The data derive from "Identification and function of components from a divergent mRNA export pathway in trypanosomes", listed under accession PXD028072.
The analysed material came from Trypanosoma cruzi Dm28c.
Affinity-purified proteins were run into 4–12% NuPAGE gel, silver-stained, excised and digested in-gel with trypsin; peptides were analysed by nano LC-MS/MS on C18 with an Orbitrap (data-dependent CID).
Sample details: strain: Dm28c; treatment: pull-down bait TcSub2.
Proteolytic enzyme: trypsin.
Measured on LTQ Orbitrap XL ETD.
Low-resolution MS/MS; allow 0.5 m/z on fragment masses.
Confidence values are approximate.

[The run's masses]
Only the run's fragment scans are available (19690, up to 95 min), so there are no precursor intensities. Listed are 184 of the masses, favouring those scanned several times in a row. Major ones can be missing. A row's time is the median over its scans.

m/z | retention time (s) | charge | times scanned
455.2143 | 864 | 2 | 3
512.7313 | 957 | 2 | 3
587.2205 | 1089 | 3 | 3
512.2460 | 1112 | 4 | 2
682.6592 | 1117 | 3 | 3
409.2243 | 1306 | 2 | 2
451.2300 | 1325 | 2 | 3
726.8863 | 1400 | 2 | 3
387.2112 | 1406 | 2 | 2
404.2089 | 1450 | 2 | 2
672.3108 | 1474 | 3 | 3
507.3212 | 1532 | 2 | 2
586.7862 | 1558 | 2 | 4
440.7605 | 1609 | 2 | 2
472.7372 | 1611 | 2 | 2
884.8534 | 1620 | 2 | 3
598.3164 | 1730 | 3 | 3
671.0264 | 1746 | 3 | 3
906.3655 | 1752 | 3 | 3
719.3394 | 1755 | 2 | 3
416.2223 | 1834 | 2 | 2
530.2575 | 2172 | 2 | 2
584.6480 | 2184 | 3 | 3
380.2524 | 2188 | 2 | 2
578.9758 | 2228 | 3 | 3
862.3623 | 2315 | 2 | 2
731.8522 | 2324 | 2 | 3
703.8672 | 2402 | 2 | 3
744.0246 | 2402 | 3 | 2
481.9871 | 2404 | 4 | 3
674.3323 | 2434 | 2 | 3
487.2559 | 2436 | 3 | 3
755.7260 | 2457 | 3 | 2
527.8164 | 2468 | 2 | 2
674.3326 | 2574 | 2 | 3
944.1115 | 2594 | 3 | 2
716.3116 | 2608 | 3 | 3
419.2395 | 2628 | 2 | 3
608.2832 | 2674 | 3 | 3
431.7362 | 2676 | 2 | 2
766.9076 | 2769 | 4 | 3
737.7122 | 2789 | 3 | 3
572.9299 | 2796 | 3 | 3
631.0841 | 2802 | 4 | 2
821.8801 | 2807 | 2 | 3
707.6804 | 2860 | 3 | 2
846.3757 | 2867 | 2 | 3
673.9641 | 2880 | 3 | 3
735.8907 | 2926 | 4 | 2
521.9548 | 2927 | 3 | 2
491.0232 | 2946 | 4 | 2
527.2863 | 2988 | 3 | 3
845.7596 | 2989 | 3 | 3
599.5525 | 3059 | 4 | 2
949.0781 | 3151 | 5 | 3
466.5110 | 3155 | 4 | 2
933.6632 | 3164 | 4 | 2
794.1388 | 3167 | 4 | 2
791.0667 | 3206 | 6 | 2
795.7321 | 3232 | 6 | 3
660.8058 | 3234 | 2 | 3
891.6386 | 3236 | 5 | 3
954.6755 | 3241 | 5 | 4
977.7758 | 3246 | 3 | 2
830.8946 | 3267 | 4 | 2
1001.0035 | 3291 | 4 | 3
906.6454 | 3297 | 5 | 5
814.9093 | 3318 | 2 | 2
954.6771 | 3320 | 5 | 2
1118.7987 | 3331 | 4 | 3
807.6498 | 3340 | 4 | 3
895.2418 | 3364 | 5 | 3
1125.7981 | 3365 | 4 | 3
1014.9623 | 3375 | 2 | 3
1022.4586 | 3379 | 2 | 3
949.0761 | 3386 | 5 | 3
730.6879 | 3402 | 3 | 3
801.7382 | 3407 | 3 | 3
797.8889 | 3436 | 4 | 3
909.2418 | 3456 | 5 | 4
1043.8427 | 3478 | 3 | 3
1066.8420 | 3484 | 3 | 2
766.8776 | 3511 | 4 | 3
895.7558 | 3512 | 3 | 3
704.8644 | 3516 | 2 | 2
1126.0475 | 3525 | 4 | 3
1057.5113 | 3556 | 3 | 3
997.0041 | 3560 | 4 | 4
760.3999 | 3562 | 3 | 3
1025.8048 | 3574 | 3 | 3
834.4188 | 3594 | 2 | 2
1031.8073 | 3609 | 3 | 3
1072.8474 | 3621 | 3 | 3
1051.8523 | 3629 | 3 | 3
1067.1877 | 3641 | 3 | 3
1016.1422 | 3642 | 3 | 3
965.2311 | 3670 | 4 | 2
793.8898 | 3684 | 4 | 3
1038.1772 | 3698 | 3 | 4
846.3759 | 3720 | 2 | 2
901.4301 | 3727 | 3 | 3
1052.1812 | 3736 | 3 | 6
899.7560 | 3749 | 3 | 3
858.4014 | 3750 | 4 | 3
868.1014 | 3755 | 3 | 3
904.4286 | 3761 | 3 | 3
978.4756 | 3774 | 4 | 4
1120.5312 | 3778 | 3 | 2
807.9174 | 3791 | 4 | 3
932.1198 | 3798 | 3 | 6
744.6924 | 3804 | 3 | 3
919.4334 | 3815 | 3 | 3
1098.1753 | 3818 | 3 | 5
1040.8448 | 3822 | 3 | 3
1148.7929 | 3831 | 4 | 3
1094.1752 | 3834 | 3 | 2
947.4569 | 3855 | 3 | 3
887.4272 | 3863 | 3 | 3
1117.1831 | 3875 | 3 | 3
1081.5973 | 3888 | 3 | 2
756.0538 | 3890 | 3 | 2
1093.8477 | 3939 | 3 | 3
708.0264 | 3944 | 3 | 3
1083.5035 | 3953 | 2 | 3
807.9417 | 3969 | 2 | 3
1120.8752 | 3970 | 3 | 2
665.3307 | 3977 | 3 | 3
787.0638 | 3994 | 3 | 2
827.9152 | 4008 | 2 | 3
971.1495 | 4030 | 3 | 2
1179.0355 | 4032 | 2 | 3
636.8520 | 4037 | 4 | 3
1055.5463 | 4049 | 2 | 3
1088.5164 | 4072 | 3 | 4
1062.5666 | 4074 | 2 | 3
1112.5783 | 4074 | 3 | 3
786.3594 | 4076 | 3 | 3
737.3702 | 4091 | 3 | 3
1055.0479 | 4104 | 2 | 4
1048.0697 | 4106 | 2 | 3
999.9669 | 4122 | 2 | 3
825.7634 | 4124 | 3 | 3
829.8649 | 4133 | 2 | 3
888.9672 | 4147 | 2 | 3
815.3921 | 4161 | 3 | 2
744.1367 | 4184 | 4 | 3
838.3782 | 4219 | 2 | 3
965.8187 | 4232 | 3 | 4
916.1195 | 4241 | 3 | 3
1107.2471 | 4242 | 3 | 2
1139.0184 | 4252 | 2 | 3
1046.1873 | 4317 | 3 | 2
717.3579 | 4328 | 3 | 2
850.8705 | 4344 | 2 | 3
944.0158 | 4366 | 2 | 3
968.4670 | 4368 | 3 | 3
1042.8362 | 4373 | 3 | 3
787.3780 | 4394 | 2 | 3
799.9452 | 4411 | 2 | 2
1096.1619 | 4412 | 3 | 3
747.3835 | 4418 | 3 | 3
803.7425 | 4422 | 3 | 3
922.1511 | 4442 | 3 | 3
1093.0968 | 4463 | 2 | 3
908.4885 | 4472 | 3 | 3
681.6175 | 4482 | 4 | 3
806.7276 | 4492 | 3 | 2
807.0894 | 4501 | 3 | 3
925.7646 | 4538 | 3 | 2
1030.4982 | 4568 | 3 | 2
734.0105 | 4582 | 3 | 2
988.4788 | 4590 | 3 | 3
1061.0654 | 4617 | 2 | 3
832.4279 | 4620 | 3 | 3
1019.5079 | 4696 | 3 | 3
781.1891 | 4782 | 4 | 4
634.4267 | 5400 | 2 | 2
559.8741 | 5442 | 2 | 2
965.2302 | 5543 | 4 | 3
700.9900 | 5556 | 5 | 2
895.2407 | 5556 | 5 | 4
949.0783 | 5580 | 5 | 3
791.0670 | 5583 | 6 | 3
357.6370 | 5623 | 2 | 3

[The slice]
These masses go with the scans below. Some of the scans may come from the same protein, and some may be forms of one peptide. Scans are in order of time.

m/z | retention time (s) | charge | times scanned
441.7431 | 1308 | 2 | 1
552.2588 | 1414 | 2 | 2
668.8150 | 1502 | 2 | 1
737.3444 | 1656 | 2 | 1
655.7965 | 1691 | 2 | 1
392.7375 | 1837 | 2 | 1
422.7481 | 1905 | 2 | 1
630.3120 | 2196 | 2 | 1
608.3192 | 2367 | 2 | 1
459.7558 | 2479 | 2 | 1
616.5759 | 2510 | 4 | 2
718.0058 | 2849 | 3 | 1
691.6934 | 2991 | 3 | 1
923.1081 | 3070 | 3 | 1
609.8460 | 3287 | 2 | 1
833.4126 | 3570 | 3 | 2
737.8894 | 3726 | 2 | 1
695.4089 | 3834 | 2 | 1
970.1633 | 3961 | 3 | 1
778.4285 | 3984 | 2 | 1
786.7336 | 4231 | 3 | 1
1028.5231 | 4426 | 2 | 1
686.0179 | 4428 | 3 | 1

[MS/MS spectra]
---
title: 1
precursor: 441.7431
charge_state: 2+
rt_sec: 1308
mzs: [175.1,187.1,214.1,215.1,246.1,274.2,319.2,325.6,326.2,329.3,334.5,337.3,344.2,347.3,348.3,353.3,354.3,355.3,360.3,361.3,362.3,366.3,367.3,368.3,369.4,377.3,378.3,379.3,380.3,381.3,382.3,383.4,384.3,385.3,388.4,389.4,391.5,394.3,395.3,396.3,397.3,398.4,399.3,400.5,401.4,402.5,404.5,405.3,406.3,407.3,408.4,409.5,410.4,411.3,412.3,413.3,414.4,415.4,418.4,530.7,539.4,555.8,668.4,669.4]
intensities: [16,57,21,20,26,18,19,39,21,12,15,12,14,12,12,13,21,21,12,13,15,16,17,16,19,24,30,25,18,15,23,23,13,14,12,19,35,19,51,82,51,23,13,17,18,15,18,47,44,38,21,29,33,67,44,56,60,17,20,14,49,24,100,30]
Peptide: TLEQHVR
P(correct): 0.95
Fragment matches:
y(5)	668.4
y(3)	411.3
a(2)	187.1
y(4)	539.4
y(6)++	391.5
y(5) isotope	669.4
b(3)-H2O	326.2
y(2)	274.2
y(1)	175.1
b(3)	344.2

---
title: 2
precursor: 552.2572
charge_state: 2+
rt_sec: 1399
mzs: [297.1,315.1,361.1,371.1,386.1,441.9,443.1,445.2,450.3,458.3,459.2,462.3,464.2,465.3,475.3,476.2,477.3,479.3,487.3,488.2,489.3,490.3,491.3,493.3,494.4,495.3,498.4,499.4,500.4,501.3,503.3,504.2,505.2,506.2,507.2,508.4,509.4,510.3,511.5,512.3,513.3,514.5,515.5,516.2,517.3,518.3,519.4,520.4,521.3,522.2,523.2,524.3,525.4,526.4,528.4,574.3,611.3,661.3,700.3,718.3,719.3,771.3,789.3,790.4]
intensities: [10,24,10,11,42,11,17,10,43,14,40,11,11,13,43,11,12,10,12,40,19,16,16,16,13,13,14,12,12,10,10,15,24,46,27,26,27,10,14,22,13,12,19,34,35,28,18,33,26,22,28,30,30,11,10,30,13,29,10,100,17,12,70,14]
Peptide: DAQAGSVNADR
P(correct): 0.99
Fragment matches:
y(7)	718.3
y(8)	789.3
y(4)	475.3
b(4)	386.1
y(9)++	459.2
y(5)	574.3
y(6)	661.3
b(3)	315.1
b(5)	443.1
y(7) isotope	719.3
y(8) isotope	790.4
y(8)-H2O	771.3
y(4) isotope	476.2
b(3)-H2O	297.1
y(3)	361.1
y(7)-H2O	700.3

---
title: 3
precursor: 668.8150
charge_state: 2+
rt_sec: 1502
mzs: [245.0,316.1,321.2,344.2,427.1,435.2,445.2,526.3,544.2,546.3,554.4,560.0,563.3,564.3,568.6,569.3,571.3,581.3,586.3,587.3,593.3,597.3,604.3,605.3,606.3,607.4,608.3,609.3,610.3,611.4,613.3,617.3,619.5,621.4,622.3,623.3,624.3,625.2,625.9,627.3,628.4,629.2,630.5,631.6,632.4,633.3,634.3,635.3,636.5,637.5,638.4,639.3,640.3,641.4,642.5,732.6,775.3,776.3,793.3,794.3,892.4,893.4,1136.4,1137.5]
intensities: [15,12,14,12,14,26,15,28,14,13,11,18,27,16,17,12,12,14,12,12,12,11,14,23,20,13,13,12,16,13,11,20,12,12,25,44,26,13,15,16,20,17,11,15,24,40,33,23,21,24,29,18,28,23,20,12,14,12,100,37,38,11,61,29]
Peptide: TVDEVETQNSSK
P(correct): 0.99
Fragment matches:
y(7)	793.3
y(10)	1136.4
y(8)	892.4
y(7) isotope	794.3
y(10) isotope	1137.5
b(5)-H2O	526.3
y(5)	563.3
y(4)	435.2
b(4)	445.2
y(7)-H2O	775.3
b(5)	544.2
b(4)-H2O	427.1
y(3)	321.2
y(5)-NH3	546.3
b(3)	316.1
y(8) isotope	893.4

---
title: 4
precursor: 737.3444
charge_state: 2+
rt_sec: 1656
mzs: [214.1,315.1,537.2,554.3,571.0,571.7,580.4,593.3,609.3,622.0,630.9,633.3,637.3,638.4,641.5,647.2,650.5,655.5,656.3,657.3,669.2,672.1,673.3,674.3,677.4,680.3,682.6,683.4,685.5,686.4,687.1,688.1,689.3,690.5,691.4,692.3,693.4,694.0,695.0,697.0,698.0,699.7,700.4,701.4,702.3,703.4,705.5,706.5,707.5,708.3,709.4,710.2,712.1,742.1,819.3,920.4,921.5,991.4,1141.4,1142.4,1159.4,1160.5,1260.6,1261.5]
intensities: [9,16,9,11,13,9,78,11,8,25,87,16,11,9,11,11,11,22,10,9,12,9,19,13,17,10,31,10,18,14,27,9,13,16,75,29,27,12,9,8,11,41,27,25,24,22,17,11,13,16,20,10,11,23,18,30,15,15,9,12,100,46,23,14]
Peptide: NVTPAATADEKDNAG
P(correct): 0.99
Fragment matches:
y(12)	1159.4
y(13)++	630.9
y(12)++	580.4
y(12) isotope	1160.5
y(9)	920.4
y(13)	1260.6
b(7)	655.5
b(8)-NH3	709.4
y(8)	819.3
b(8)-H2O	708.3
b(3)	315.1
y(6)	633.3
y(10)	991.4
y(9) isotope	921.5
y(13) isotope	1261.5
b(6)	554.3
b(7)-H2O	637.3
b(7) isotope	656.3
b(8)-NH3 isotope	710.2
y(14)++	680.3
b(6)-NH3	537.2
b(2)	214.1

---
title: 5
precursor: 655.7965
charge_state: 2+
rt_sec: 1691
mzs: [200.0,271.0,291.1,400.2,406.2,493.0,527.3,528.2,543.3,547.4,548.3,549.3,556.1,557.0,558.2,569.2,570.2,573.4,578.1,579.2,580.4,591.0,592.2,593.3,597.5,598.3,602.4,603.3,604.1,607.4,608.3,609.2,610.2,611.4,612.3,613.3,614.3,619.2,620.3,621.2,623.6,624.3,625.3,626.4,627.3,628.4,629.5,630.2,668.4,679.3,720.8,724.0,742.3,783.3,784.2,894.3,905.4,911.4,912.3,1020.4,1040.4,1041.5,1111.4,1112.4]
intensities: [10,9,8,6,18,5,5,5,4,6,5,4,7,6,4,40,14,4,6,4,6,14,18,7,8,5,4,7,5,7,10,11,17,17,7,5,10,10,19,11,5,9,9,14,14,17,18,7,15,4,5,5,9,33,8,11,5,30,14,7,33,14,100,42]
Peptide: AQAEQDVYDSGK
P(correct): 0.99
Fragment matches:
y(10)	1111.4
y(10) isotope	1112.4
y(5)	569.2
y(9)	1040.4
y(7)	783.3
y(8)	911.4
y(11)++	620.3
y(4)	406.2
y(6)	668.4
y(5) isotope	570.2
y(8) isotope	912.3
y(9) isotope	1041.5
y(8)-NH3	894.3
b(2)	200.0
b(7)	742.3
b(3)	271.0
y(3)	291.1
y(7) isotope	784.2
b(9)	1020.4
b(4)	400.2
b(8)	905.4
b(5)	528.2

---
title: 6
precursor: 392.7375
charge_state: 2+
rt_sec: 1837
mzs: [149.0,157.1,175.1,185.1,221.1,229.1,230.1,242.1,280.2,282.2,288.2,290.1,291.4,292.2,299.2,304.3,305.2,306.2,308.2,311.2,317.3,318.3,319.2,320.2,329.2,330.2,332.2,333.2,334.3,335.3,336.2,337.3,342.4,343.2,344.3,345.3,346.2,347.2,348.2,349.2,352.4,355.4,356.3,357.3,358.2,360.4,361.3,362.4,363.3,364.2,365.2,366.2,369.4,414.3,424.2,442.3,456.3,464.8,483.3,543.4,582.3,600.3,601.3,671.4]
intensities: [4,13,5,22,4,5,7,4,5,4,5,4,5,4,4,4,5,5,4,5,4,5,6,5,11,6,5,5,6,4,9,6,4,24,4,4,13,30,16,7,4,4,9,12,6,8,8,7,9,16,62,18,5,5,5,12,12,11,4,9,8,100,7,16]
Peptide: IAGSLPAR
P(correct): 0.99
Fragment matches:
y(6)	600.3
y(3)	343.2
b(2)	185.1
y(7)	671.4
a(2) or y(1)-H2O	157.1
y(4)	456.3
b(5)	442.3
b(4)	329.2
y(7)++	336.2
y(5)	543.4
y(6) isotope	601.3
b(5)-H2O	424.2
b(4)-H2O	311.2
y(1)	175.1
a(5)	414.3
b(3)	242.1

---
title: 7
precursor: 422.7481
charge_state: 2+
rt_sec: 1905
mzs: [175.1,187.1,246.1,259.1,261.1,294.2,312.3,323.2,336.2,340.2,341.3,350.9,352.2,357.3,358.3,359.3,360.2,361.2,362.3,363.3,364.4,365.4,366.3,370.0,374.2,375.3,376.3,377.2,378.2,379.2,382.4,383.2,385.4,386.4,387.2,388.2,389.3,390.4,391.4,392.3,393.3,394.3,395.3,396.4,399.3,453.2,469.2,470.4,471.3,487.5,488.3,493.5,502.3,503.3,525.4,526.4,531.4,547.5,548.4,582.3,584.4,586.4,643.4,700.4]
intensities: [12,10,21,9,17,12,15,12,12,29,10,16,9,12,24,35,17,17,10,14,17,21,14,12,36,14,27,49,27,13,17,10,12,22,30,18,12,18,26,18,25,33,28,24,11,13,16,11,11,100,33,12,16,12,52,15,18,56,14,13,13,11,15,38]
Peptide: GSGGVLLNK
P(correct): 0.99
Fragment matches:
y(4)	487.5
y(7)	700.4
y(3)	374.2
y(4) isotope	488.3
y(8)++	394.3
b(5)-H2O	340.2
b(5)	358.3
y(2)	261.1
y(6)	643.4
b(6)-H2O	453.2
b(7)	584.4
b(6)	471.3
y(5)	586.4
b(4)	259.1

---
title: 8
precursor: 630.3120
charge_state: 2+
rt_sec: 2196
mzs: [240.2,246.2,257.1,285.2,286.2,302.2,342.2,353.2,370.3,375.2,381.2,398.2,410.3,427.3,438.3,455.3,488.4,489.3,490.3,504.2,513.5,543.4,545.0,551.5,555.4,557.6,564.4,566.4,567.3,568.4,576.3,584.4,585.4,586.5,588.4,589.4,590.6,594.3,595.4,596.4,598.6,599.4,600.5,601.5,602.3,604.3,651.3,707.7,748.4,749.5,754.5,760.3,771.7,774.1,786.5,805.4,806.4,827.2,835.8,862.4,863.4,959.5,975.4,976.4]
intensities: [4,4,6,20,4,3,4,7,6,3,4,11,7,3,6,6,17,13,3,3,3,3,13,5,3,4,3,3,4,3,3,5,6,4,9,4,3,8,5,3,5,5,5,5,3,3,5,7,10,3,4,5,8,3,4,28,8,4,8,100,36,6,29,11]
Peptide: GNIIGGC(cam)VNEAR
P(correct): 0.99
Fragment matches:
y(8)	862.4
y(8) isotope	863.4
y(9)	975.4
y(7)	805.4
b(3)	285.2
y(9)++	488.4
y(10)++	545.0
y(4)	489.3
b(4)	398.2
y(9) isotope	976.4
y(6)	748.4
y(5)	588.4
y(7) isotope	806.4
a(3)	257.1
a(4)	370.3
b(5)-NH3	438.3
b(5)	455.3
b(8)-NH3	754.5
y(2)	246.2
y(5) isotope	589.4
b(4)-NH3	381.2
y(3)	375.2
a(5)	427.3
y(6) isotope	749.5
y(4) isotope	490.3

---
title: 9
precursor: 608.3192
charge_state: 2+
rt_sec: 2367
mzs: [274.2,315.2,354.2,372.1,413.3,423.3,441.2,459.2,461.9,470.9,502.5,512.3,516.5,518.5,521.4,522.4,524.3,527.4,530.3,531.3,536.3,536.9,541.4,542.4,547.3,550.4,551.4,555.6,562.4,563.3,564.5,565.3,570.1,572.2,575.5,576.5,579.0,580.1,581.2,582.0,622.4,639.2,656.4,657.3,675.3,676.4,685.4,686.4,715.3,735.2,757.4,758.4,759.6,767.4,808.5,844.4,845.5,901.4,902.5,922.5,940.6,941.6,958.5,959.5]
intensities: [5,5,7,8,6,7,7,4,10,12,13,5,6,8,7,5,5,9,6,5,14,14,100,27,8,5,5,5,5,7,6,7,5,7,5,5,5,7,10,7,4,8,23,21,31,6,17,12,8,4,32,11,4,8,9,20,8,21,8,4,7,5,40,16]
Peptide: SGLGGSTDPGLVR
P(correct): 0.99
Fragment matches:
y(5)	541.4
y(10)	958.5
y(7)	757.4
b(8)	675.3
y(5) isotope	542.4
y(6)	656.4
y(9)	901.4
y(8)	844.4
y(10) isotope	959.5
y(11)++	536.3
y(10)-H2O++	470.9
y(7) isotope	758.4
y(11)-H2O++	527.4
y(9) isotope	902.5
b(5)	372.1
y(8) isotope	845.5
y(10)-H2O	940.6
b(6)-H2O	441.2
b(5)-H2O	354.2
b(8) isotope	676.4
b(4)	315.2
y(5)-NH3	524.3
y(2)	274.2
y(10)-H2O isotope	941.6
b(6)	459.2

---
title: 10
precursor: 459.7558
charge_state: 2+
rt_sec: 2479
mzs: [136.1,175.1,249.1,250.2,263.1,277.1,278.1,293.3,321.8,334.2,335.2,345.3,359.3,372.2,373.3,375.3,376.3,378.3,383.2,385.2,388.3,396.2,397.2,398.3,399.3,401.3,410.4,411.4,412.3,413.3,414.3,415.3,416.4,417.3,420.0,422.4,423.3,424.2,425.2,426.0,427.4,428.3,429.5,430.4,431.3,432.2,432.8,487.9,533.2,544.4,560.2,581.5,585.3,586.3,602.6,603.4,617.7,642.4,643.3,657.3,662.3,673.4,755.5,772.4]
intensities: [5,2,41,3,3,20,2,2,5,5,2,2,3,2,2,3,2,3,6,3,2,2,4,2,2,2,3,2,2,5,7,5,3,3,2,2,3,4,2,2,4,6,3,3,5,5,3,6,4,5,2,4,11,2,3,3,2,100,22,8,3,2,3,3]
Peptide: YLGPEALR
P(correct): 0.99
Fragment matches:
y(6)	642.4
a(2)	249.1
y(6) isotope	643.3
b(2)	277.1
y(5)	585.3
b(3)	334.2
b(4)-H2O	413.3
b(4)	431.3
y(7)	755.5
y(3)	359.3
y(1)	175.1
y(5) isotope	586.3
b(5)	560.2

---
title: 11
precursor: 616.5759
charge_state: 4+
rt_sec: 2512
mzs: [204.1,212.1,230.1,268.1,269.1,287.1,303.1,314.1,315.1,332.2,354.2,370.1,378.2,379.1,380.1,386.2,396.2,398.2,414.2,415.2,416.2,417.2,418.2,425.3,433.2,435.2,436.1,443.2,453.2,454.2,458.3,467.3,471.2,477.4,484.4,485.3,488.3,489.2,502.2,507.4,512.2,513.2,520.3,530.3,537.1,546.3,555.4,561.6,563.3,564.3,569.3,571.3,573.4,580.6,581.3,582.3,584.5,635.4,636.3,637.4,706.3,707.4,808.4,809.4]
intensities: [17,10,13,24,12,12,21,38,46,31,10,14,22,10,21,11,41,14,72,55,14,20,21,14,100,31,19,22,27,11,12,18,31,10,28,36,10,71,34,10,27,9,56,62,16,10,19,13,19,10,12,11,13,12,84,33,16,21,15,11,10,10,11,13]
Peptide: no peptide assigned

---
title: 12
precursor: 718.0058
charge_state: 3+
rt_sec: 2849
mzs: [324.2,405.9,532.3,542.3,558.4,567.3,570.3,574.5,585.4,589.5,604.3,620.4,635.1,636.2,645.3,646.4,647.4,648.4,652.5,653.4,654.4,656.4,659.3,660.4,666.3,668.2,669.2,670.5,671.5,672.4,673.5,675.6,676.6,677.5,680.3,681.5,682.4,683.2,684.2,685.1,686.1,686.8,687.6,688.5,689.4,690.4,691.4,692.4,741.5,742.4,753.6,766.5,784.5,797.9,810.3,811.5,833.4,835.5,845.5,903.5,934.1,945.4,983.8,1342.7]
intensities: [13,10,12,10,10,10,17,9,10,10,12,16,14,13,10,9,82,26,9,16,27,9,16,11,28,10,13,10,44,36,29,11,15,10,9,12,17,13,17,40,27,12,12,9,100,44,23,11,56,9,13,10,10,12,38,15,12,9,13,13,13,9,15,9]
Peptide: SVVSNAIIEQGDEYPDSGGSK
P(correct): 0.90
Fragment matches:
y(7)	647.4
y(14)++	741.5
b(7)	671.5
y(13)++	685.1
y(8)	810.3
b(7)-NH3	654.4
y(7) isotope	648.4
y(12)++	620.4
b(7)-H2O	653.4
y(19)++	983.8
y(7)++	324.2
b(14)++	753.6
y(18)++	934.1
y(15)++	797.9
y(6)-H2O	532.3
y(16)++	833.4
b(8)	784.5
b(8)-H2O	766.5
b(6)	558.4
y(8)++	405.9
b(13)	1342.7

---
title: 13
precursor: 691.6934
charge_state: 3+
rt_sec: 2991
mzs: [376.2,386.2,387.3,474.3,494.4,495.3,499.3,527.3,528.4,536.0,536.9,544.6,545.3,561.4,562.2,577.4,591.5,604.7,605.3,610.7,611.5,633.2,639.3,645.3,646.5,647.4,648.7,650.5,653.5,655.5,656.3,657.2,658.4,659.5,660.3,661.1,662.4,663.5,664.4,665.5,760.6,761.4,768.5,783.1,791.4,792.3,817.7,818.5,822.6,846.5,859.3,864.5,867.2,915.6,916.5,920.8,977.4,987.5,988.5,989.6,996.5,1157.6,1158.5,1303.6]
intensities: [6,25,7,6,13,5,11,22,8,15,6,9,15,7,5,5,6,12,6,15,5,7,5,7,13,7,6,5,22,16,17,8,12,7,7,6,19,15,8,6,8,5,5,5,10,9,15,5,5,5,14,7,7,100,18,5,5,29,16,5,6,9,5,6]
Peptide: DKPVNSWSDEFLKPPVSK
P(correct): 0.99
Fragment matches:
y(8)	915.6
y(5)	527.3
b(11)++ or y(17)+++	653.5
y(8) isotope	916.5
y(6)	655.5
y(14)++	817.7
y(14)+++	545.3
y(16)+++	610.7
y(5) isotope	528.4
y(13)++	760.6
y(15)++	867.2
b(16)++	920.8
b(14)++	822.6
y(7)	768.5

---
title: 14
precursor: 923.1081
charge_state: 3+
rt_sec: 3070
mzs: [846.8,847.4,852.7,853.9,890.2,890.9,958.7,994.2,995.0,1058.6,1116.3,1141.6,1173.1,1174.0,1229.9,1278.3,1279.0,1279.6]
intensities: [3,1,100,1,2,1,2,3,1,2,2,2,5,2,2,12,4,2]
Peptide: VLPLNDEALC(cam)TSGDYENLTEGSNKK
P(correct): 0.90
Fragment matches:
y(23)+++ or b(8)	852.7
y(23)++	1278.3
y(21)++	1173.1
y(20)++	1116.3
y(19)++	1058.6
y(17)++	958.7

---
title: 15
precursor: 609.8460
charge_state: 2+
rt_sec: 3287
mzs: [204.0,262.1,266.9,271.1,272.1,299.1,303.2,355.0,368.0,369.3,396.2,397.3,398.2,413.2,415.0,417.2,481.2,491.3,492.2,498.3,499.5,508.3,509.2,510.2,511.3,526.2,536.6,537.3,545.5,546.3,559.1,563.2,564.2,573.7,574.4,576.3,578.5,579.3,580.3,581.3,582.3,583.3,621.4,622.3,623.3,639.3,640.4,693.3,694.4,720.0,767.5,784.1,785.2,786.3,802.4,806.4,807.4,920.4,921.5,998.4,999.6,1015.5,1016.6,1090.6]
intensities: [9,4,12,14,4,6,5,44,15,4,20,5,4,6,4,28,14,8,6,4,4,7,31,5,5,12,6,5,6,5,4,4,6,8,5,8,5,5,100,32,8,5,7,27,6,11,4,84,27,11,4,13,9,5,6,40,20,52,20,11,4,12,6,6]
Peptide: GAGLNLLYNVGK
P(correct): 0.99
Fragment matches:
y(5)	580.3
y(6)	693.3
y(8)	920.4
y(7)	806.4
y(5) isotope	581.3
b(6)-NH3	509.2
y(4)	417.2
b(7)-NH3	622.3
y(6) isotope	694.4
y(7) isotope	807.4
y(8) isotope	921.5
b(5)-NH3	396.2
a(4)	271.1
b(6)	526.2
b(10)	1015.5
b(7)	639.3
b(10)-NH3	998.4
y(2)	204.0
b(7)-H2O	621.4
b(6)-H2O	508.3
b(7)-NH3 isotope	623.3
b(8)	802.4
b(4)	299.1
y(10)	1090.6
b(5)	413.2
b(6)-NH3 isotope	510.2
y(3)	303.2
b(5)-NH3 isotope	397.3
a(6)	498.3
y(5)-NH3	563.2
b(7) isotope	640.4

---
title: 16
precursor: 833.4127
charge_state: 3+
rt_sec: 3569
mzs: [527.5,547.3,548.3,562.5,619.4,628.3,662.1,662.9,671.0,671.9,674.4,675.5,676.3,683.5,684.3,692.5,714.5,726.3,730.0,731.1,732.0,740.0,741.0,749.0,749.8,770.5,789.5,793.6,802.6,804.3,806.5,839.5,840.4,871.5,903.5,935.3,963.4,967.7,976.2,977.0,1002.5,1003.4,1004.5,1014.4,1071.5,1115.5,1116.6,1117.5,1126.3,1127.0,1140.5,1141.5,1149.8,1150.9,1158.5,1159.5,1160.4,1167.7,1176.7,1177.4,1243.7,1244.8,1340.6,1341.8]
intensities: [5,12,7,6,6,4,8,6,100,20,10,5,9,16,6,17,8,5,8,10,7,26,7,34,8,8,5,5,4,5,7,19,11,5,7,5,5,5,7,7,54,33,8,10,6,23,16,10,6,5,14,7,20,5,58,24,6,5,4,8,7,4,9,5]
Peptide: SLGNLREDEGSPQLYYEWITK
P(correct): 0.99
Fragment matches:
y(10)++	671.0
b(11)	1158.5
y(7)	1002.5
b(14)++	749.0
y(7) isotope	1003.4
b(14)-H2O++	740.0
b(11) isotope	1159.5
y(8)	1115.5
y(19)++	1149.8
y(6)	839.5
b(13)++	692.5
y(8) isotope	1116.6
b(13)-H2O++	683.5
b(11)-H2O or y(19)-H2O++	1140.5
y(4)	547.3
y(6) isotope	840.4
b(9)	1014.4
y(5)	676.3
y(10)	1340.6
y(10)-H2O++	662.1
b(7)	770.5
y(11)++	714.5
y(9)	1243.7
b(10)	1071.5
b(12)++	628.3
b(20)++	1176.7
y(9) isotope	1244.8

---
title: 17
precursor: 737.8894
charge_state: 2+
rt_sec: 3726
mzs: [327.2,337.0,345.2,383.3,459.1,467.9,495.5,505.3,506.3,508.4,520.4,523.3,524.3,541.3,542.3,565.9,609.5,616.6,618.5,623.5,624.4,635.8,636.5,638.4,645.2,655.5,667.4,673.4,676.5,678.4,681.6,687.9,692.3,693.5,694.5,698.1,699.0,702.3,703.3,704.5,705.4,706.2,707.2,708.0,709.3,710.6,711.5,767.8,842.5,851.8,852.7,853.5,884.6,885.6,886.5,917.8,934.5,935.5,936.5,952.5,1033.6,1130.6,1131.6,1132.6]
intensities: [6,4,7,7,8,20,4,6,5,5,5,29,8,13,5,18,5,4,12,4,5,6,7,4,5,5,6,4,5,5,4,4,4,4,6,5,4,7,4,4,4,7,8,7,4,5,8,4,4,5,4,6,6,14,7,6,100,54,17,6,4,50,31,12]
Peptide: ADGTPVPIGFTIMR
P(correct): 0.99
Fragment matches:
y(8)	934.5
y(8) isotope	935.5
y(10)	1130.6
y(10) isotope	1131.6
b(6)-H2O	523.3
y(8)++	467.9
y(10)++	565.9
b(6)	541.3
b(6)-H2O isotope	524.3
b(4)	345.2
b(4)-H2O	327.2
y(5)	667.4
b(6) isotope	542.3
y(4)	520.4
b(7)	638.4
y(9)	1033.6

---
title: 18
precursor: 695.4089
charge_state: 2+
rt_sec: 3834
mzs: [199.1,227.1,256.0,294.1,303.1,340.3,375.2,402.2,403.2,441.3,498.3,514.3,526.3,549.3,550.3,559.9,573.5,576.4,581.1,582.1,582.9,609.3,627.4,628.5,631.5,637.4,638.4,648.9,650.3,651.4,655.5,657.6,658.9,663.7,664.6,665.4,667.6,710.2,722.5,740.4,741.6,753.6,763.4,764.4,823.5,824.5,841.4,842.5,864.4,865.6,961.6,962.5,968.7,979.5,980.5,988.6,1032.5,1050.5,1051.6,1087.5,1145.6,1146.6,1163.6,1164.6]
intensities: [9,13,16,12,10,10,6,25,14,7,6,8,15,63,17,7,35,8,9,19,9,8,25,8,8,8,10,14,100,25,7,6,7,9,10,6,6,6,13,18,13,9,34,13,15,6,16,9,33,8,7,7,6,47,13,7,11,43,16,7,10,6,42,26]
Peptide: LILADTLTFVQR
P(correct): 0.99
Fragment matches:
y(5)	650.3
y(4)	549.3
y(8)	979.5
y(9)	1050.5
y(10)	1163.6
y(10)-H2O++	573.5
y(6)	763.4
y(7)	864.4
y(10) isotope	1164.6
b(6)	627.4
y(5) isotope	651.4
y(3)	402.2
b(7)	740.4
y(4) isotope	550.3
y(9) isotope	1051.6
b(8)	841.4
b(8)-H2O	823.5
b(5)	526.3
y(6) isotope	764.4
b(2)	227.1
b(7)-H2O	722.5
y(8) isotope	980.5
y(9)-H2O	1032.5
y(10)-H2O	1145.6
y(2)	303.1
b(3)	340.3
b(8) isotope	842.5
a(2)	199.1
y(7) isotope	865.6
b(6)-H2O	609.3
b(6) isotope	628.5
b(9)	988.6
b(10)	1087.5
y(8)-NH3	962.5
y(8)-H2O	961.6
a(5)	498.3

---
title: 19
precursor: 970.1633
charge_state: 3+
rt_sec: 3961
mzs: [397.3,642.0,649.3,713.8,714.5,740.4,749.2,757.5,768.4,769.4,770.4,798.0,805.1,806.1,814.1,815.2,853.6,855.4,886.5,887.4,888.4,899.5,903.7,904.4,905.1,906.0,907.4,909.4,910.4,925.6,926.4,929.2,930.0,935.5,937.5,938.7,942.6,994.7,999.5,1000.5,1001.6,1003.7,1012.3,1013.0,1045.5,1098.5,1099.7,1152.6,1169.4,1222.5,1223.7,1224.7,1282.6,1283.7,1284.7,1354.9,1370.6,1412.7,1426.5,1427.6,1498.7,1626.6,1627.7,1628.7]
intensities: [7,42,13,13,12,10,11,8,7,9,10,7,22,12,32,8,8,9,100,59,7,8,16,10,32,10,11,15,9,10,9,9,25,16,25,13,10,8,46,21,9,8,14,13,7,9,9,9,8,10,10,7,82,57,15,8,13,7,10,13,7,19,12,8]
Peptide: SLPANVHSMGDLFQEPSVLPSIDVVEK
P(correct): 0.90
Fragment matches:
y(8)	886.5
y(12)	1282.6
y(8) isotope	887.4
y(12) isotope	1283.7
y(9)	999.5
y(12)++	642.0
b(15)++	814.1
b(9)	937.5
b(15)-H2O++	805.1
y(9) isotope	1000.5
b(15)	1626.6
y(25)+++	903.7
a(9)	909.4
b(19)++	1012.3
b(15) isotope	1627.7
y(14)++	770.4
b(12)	1222.5
b(14)-H2O++	740.4
y(10)	1098.5
b(16)-H2O++	853.6
y(25)++	1354.9

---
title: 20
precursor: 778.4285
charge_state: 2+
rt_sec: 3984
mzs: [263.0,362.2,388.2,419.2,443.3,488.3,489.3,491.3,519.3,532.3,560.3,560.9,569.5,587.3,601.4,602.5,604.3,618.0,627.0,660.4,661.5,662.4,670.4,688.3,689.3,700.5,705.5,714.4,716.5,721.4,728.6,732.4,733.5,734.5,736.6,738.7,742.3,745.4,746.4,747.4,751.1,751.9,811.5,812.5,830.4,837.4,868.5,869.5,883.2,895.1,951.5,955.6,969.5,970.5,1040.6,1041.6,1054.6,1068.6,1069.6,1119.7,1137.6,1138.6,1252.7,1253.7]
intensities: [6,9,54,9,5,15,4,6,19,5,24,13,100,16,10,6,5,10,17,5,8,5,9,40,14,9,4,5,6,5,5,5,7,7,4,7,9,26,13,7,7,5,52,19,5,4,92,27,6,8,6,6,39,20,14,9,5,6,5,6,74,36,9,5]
Peptide: GVFDPATGPIIEALR
P(correct): 0.99
Fragment matches:
y(11)++	569.5
y(8)	868.5
y(11)	1137.6
y(7)	811.5
b(7)	688.3
y(9)	969.5
y(11) isotope	1138.6
y(8) isotope	869.5
b(8)	745.4
y(9) isotope	970.5
y(7) isotope	812.5
y(12)++	627.0
b(6)	587.3
y(4)	488.3
b(7) isotope	689.3
y(10)	1040.6
b(8) isotope	746.4
y(12)-H2O++	618.0
y(5)	601.4
b(4)	419.2
y(10) isotope	1041.6
b(7)-H2O	670.4
y(13)++	700.5
y(12)	1252.7
b(10)	955.6
b(11)	1068.6
y(11)-H2O	1119.7
y(6)	714.4
y(12) isotope	1253.7
a(7)	660.4
y(4) isotope	489.3

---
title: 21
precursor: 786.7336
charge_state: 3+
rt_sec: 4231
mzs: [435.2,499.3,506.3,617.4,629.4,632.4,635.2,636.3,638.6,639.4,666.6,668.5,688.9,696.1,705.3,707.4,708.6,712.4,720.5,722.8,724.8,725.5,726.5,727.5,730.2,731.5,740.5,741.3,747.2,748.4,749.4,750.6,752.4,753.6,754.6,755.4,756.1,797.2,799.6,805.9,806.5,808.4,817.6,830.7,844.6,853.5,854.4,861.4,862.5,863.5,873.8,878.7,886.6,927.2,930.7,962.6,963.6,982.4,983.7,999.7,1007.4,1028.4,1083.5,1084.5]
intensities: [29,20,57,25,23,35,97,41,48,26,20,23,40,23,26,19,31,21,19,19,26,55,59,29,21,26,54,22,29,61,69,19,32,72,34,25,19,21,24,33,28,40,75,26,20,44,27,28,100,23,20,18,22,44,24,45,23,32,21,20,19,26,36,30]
Peptide: VGGDGILLQETPSTELLEAMER
P(correct): 0.99
Fragment matches:
b(17)++	862.5
y(5)	635.2
y(14)++	817.6
y(13)++	753.6
b(15)++	749.4
y(6)	748.4
y(4)	506.3
b(8)	725.5
b(15)-H2O++	740.5
y(11)++	638.6
b(19)++	962.6
b(18)++	927.2
b(9)	853.5
y(5) isotope	636.3
y(12)++	688.9
b(11)	1083.5
b(16)++	805.9
b(10)	982.4
b(11) isotope	1084.5
y(3)	435.2
y(7)	861.4
b(9) isotope	854.4
b(20)++	1028.4
y(16)++	930.7
y(15)++	873.8
b(6)	499.3
b(8)-H2O	707.4

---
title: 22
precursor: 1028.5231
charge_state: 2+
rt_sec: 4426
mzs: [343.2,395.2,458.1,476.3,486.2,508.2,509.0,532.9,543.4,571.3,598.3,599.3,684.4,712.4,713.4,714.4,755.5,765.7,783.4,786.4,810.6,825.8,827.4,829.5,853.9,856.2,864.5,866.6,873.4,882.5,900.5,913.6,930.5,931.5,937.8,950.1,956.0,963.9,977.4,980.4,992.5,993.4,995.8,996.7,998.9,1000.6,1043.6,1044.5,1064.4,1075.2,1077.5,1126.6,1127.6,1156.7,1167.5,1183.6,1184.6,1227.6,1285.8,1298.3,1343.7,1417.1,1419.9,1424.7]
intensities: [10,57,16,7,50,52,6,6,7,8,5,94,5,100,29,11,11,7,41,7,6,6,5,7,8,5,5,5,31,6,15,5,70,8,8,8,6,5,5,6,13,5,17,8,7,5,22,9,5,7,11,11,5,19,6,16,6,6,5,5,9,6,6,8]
Peptide: ADTVEELAALIGC(cam)PVENVR
P(correct): 0.90
Fragment matches:
y(8)	930.5
y(7)	873.4
y(6)	713.4
y(9)	1043.6
y(10)	1156.7
b(12)	1183.6
b(9)	900.5
b(11)	1126.6
y(6) isotope	714.4
b(13)	1343.7
y(9) isotope	1044.5
y(8) isotope	931.5
b(8)	829.5
b(9)-H2O	882.5
b(12) isotope	1184.6
y(11)	1227.6
b(11) isotope	1127.6
y(5)-H2O	598.3

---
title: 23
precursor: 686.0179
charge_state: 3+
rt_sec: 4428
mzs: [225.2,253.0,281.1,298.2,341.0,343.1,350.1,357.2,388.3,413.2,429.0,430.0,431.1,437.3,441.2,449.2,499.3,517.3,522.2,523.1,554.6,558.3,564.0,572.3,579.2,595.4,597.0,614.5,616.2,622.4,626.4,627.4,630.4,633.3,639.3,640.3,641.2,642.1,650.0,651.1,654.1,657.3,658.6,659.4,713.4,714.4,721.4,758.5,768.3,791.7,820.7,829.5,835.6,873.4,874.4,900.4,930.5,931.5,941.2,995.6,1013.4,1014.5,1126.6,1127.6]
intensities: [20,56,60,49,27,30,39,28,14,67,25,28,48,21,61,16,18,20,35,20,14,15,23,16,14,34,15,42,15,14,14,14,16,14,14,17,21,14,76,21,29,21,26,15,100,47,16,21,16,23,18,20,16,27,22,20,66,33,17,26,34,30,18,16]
The same neutral mass as scan 22, at another charge and at about the same time. Shared peaks include that scan's b(8), b(9), b(11), y(6), y(7) and y(8).
Peptide: ADTVEELAALIGC(cam)PVENVR
P(correct): 0.99
Fragment matches:
y(6)	713.4
y(12)++	650.0
y(8)	930.5
y(6) isotope	714.4
y(11)++	614.5
y(9)++	522.2
b(10)	1013.4
y(8) isotope	931.5
y(6)++	357.2
y(7)	873.4
b(11)++	564.0
y(7)++	437.3
b(7)	758.5
b(9)	900.4
y(4)	517.3
b(8)	829.5
b(11)	1126.6
y(15)++	835.6
b(11) isotope	1127.6
y(5)	616.2
y(10)++	579.2
y(3)	388.3

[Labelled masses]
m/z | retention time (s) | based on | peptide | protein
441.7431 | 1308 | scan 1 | TLEQHVR | fumarate reductase (NADH) (A0A2V2VT04)
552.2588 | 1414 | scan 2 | DAQAGSVNADR | Aminopeptidase (V5BNS5)
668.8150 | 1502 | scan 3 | TVDEVETQNSSK | fumarate reductase (NADH) (A0A2V2VT04)
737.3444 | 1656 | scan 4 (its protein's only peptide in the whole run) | NVTPAATADEKDNAG | Uncharacterized protein (A0A2V2XDZ7) (rests on one peptide)
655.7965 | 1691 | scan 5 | AQAEQDVYDSGK | fumarate reductase (NADH) (A0A2V2VT04)
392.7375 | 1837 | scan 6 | IAGSLPAR | fumarate reductase (NADH) (A0A2V2VT04)
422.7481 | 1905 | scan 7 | GSGGVLLNK | fumarate reductase (NADH) (A0A2V2VT04)
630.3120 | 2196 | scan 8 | GNIIGGC(cam)VNEAR | Aminopeptidase (V5BNS5)
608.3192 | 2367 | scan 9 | SGLGGSTDPGLVR | fumarate reductase (NADH) (A0A2V2VT04)
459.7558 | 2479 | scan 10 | YLGPEALR | fumarate reductase (NADH) (A0A2V2VT04)
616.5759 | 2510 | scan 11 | unknown | -
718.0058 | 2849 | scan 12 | SVVSNAIIEQGDEYPDSGGSK | fumarate reductase (NADH) (A0A2V2VT04)
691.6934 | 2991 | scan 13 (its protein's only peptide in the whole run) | DKPVNSWSDEFLKPPVSK | Reiske iron-sulfur protein (V5DKE1) (rests on one peptide)
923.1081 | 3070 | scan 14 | VLPLNDEALC(cam)TSGDYENLTEGSNKK | fumarate reductase (NADH) (A0A2V2VT04)
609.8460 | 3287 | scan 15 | GAGLNLLYNVGK | Aminopeptidase (V5BNS5)
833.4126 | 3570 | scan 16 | SLGNLREDEGSPQLYYEWITK | Aminopeptidase (V5BNS5)
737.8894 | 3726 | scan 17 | ADGTPVPIGFTIMR | fumarate reductase (NADH) (A0A2V2VT04)
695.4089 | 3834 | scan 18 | LILADTLTFVQR | Aminopeptidase (V5BNS5)
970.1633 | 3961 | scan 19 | SLPANVHSMGDLFQEPSVLPSIDVVEK | Aminopeptidase (V5BNS5)
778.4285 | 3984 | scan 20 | GVFDPATGPIIEALR | fumarate reductase (NADH) (A0A2V2VT04)
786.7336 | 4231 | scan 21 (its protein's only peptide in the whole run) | VGGDGILLQETPSTELLEAMER | Nuclear pore protein (V5BCK1) (rests on one peptide)
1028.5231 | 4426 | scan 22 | ADTVEELAALIGC(cam)PVENVR | a variant or close relative of fumarate reductase (NADH) (A0A2V2VT04)
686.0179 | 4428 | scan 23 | ADTVEELAALIGC(cam)PVENVR | a variant or close relative of fumarate reductase (NADH) (A0A2V2VT04)

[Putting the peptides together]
- Scans 1, 3, 5, 6, 7, 9, 10, 12, 14, 17, 20, 22 and 23: 12 peptides of fumarate reductase (NADH) (C4B63_15g18, A0A2V2VT04) or of its close relatives.
- Scans 2, 8, 15, 16, 18 and 19: 6 peptides of Aminopeptidase (TCDM_05225, V5BNS5). These scans cover residues 35-45, 117-143, 187-219, 239-250 and 365-376 of its 584 residues.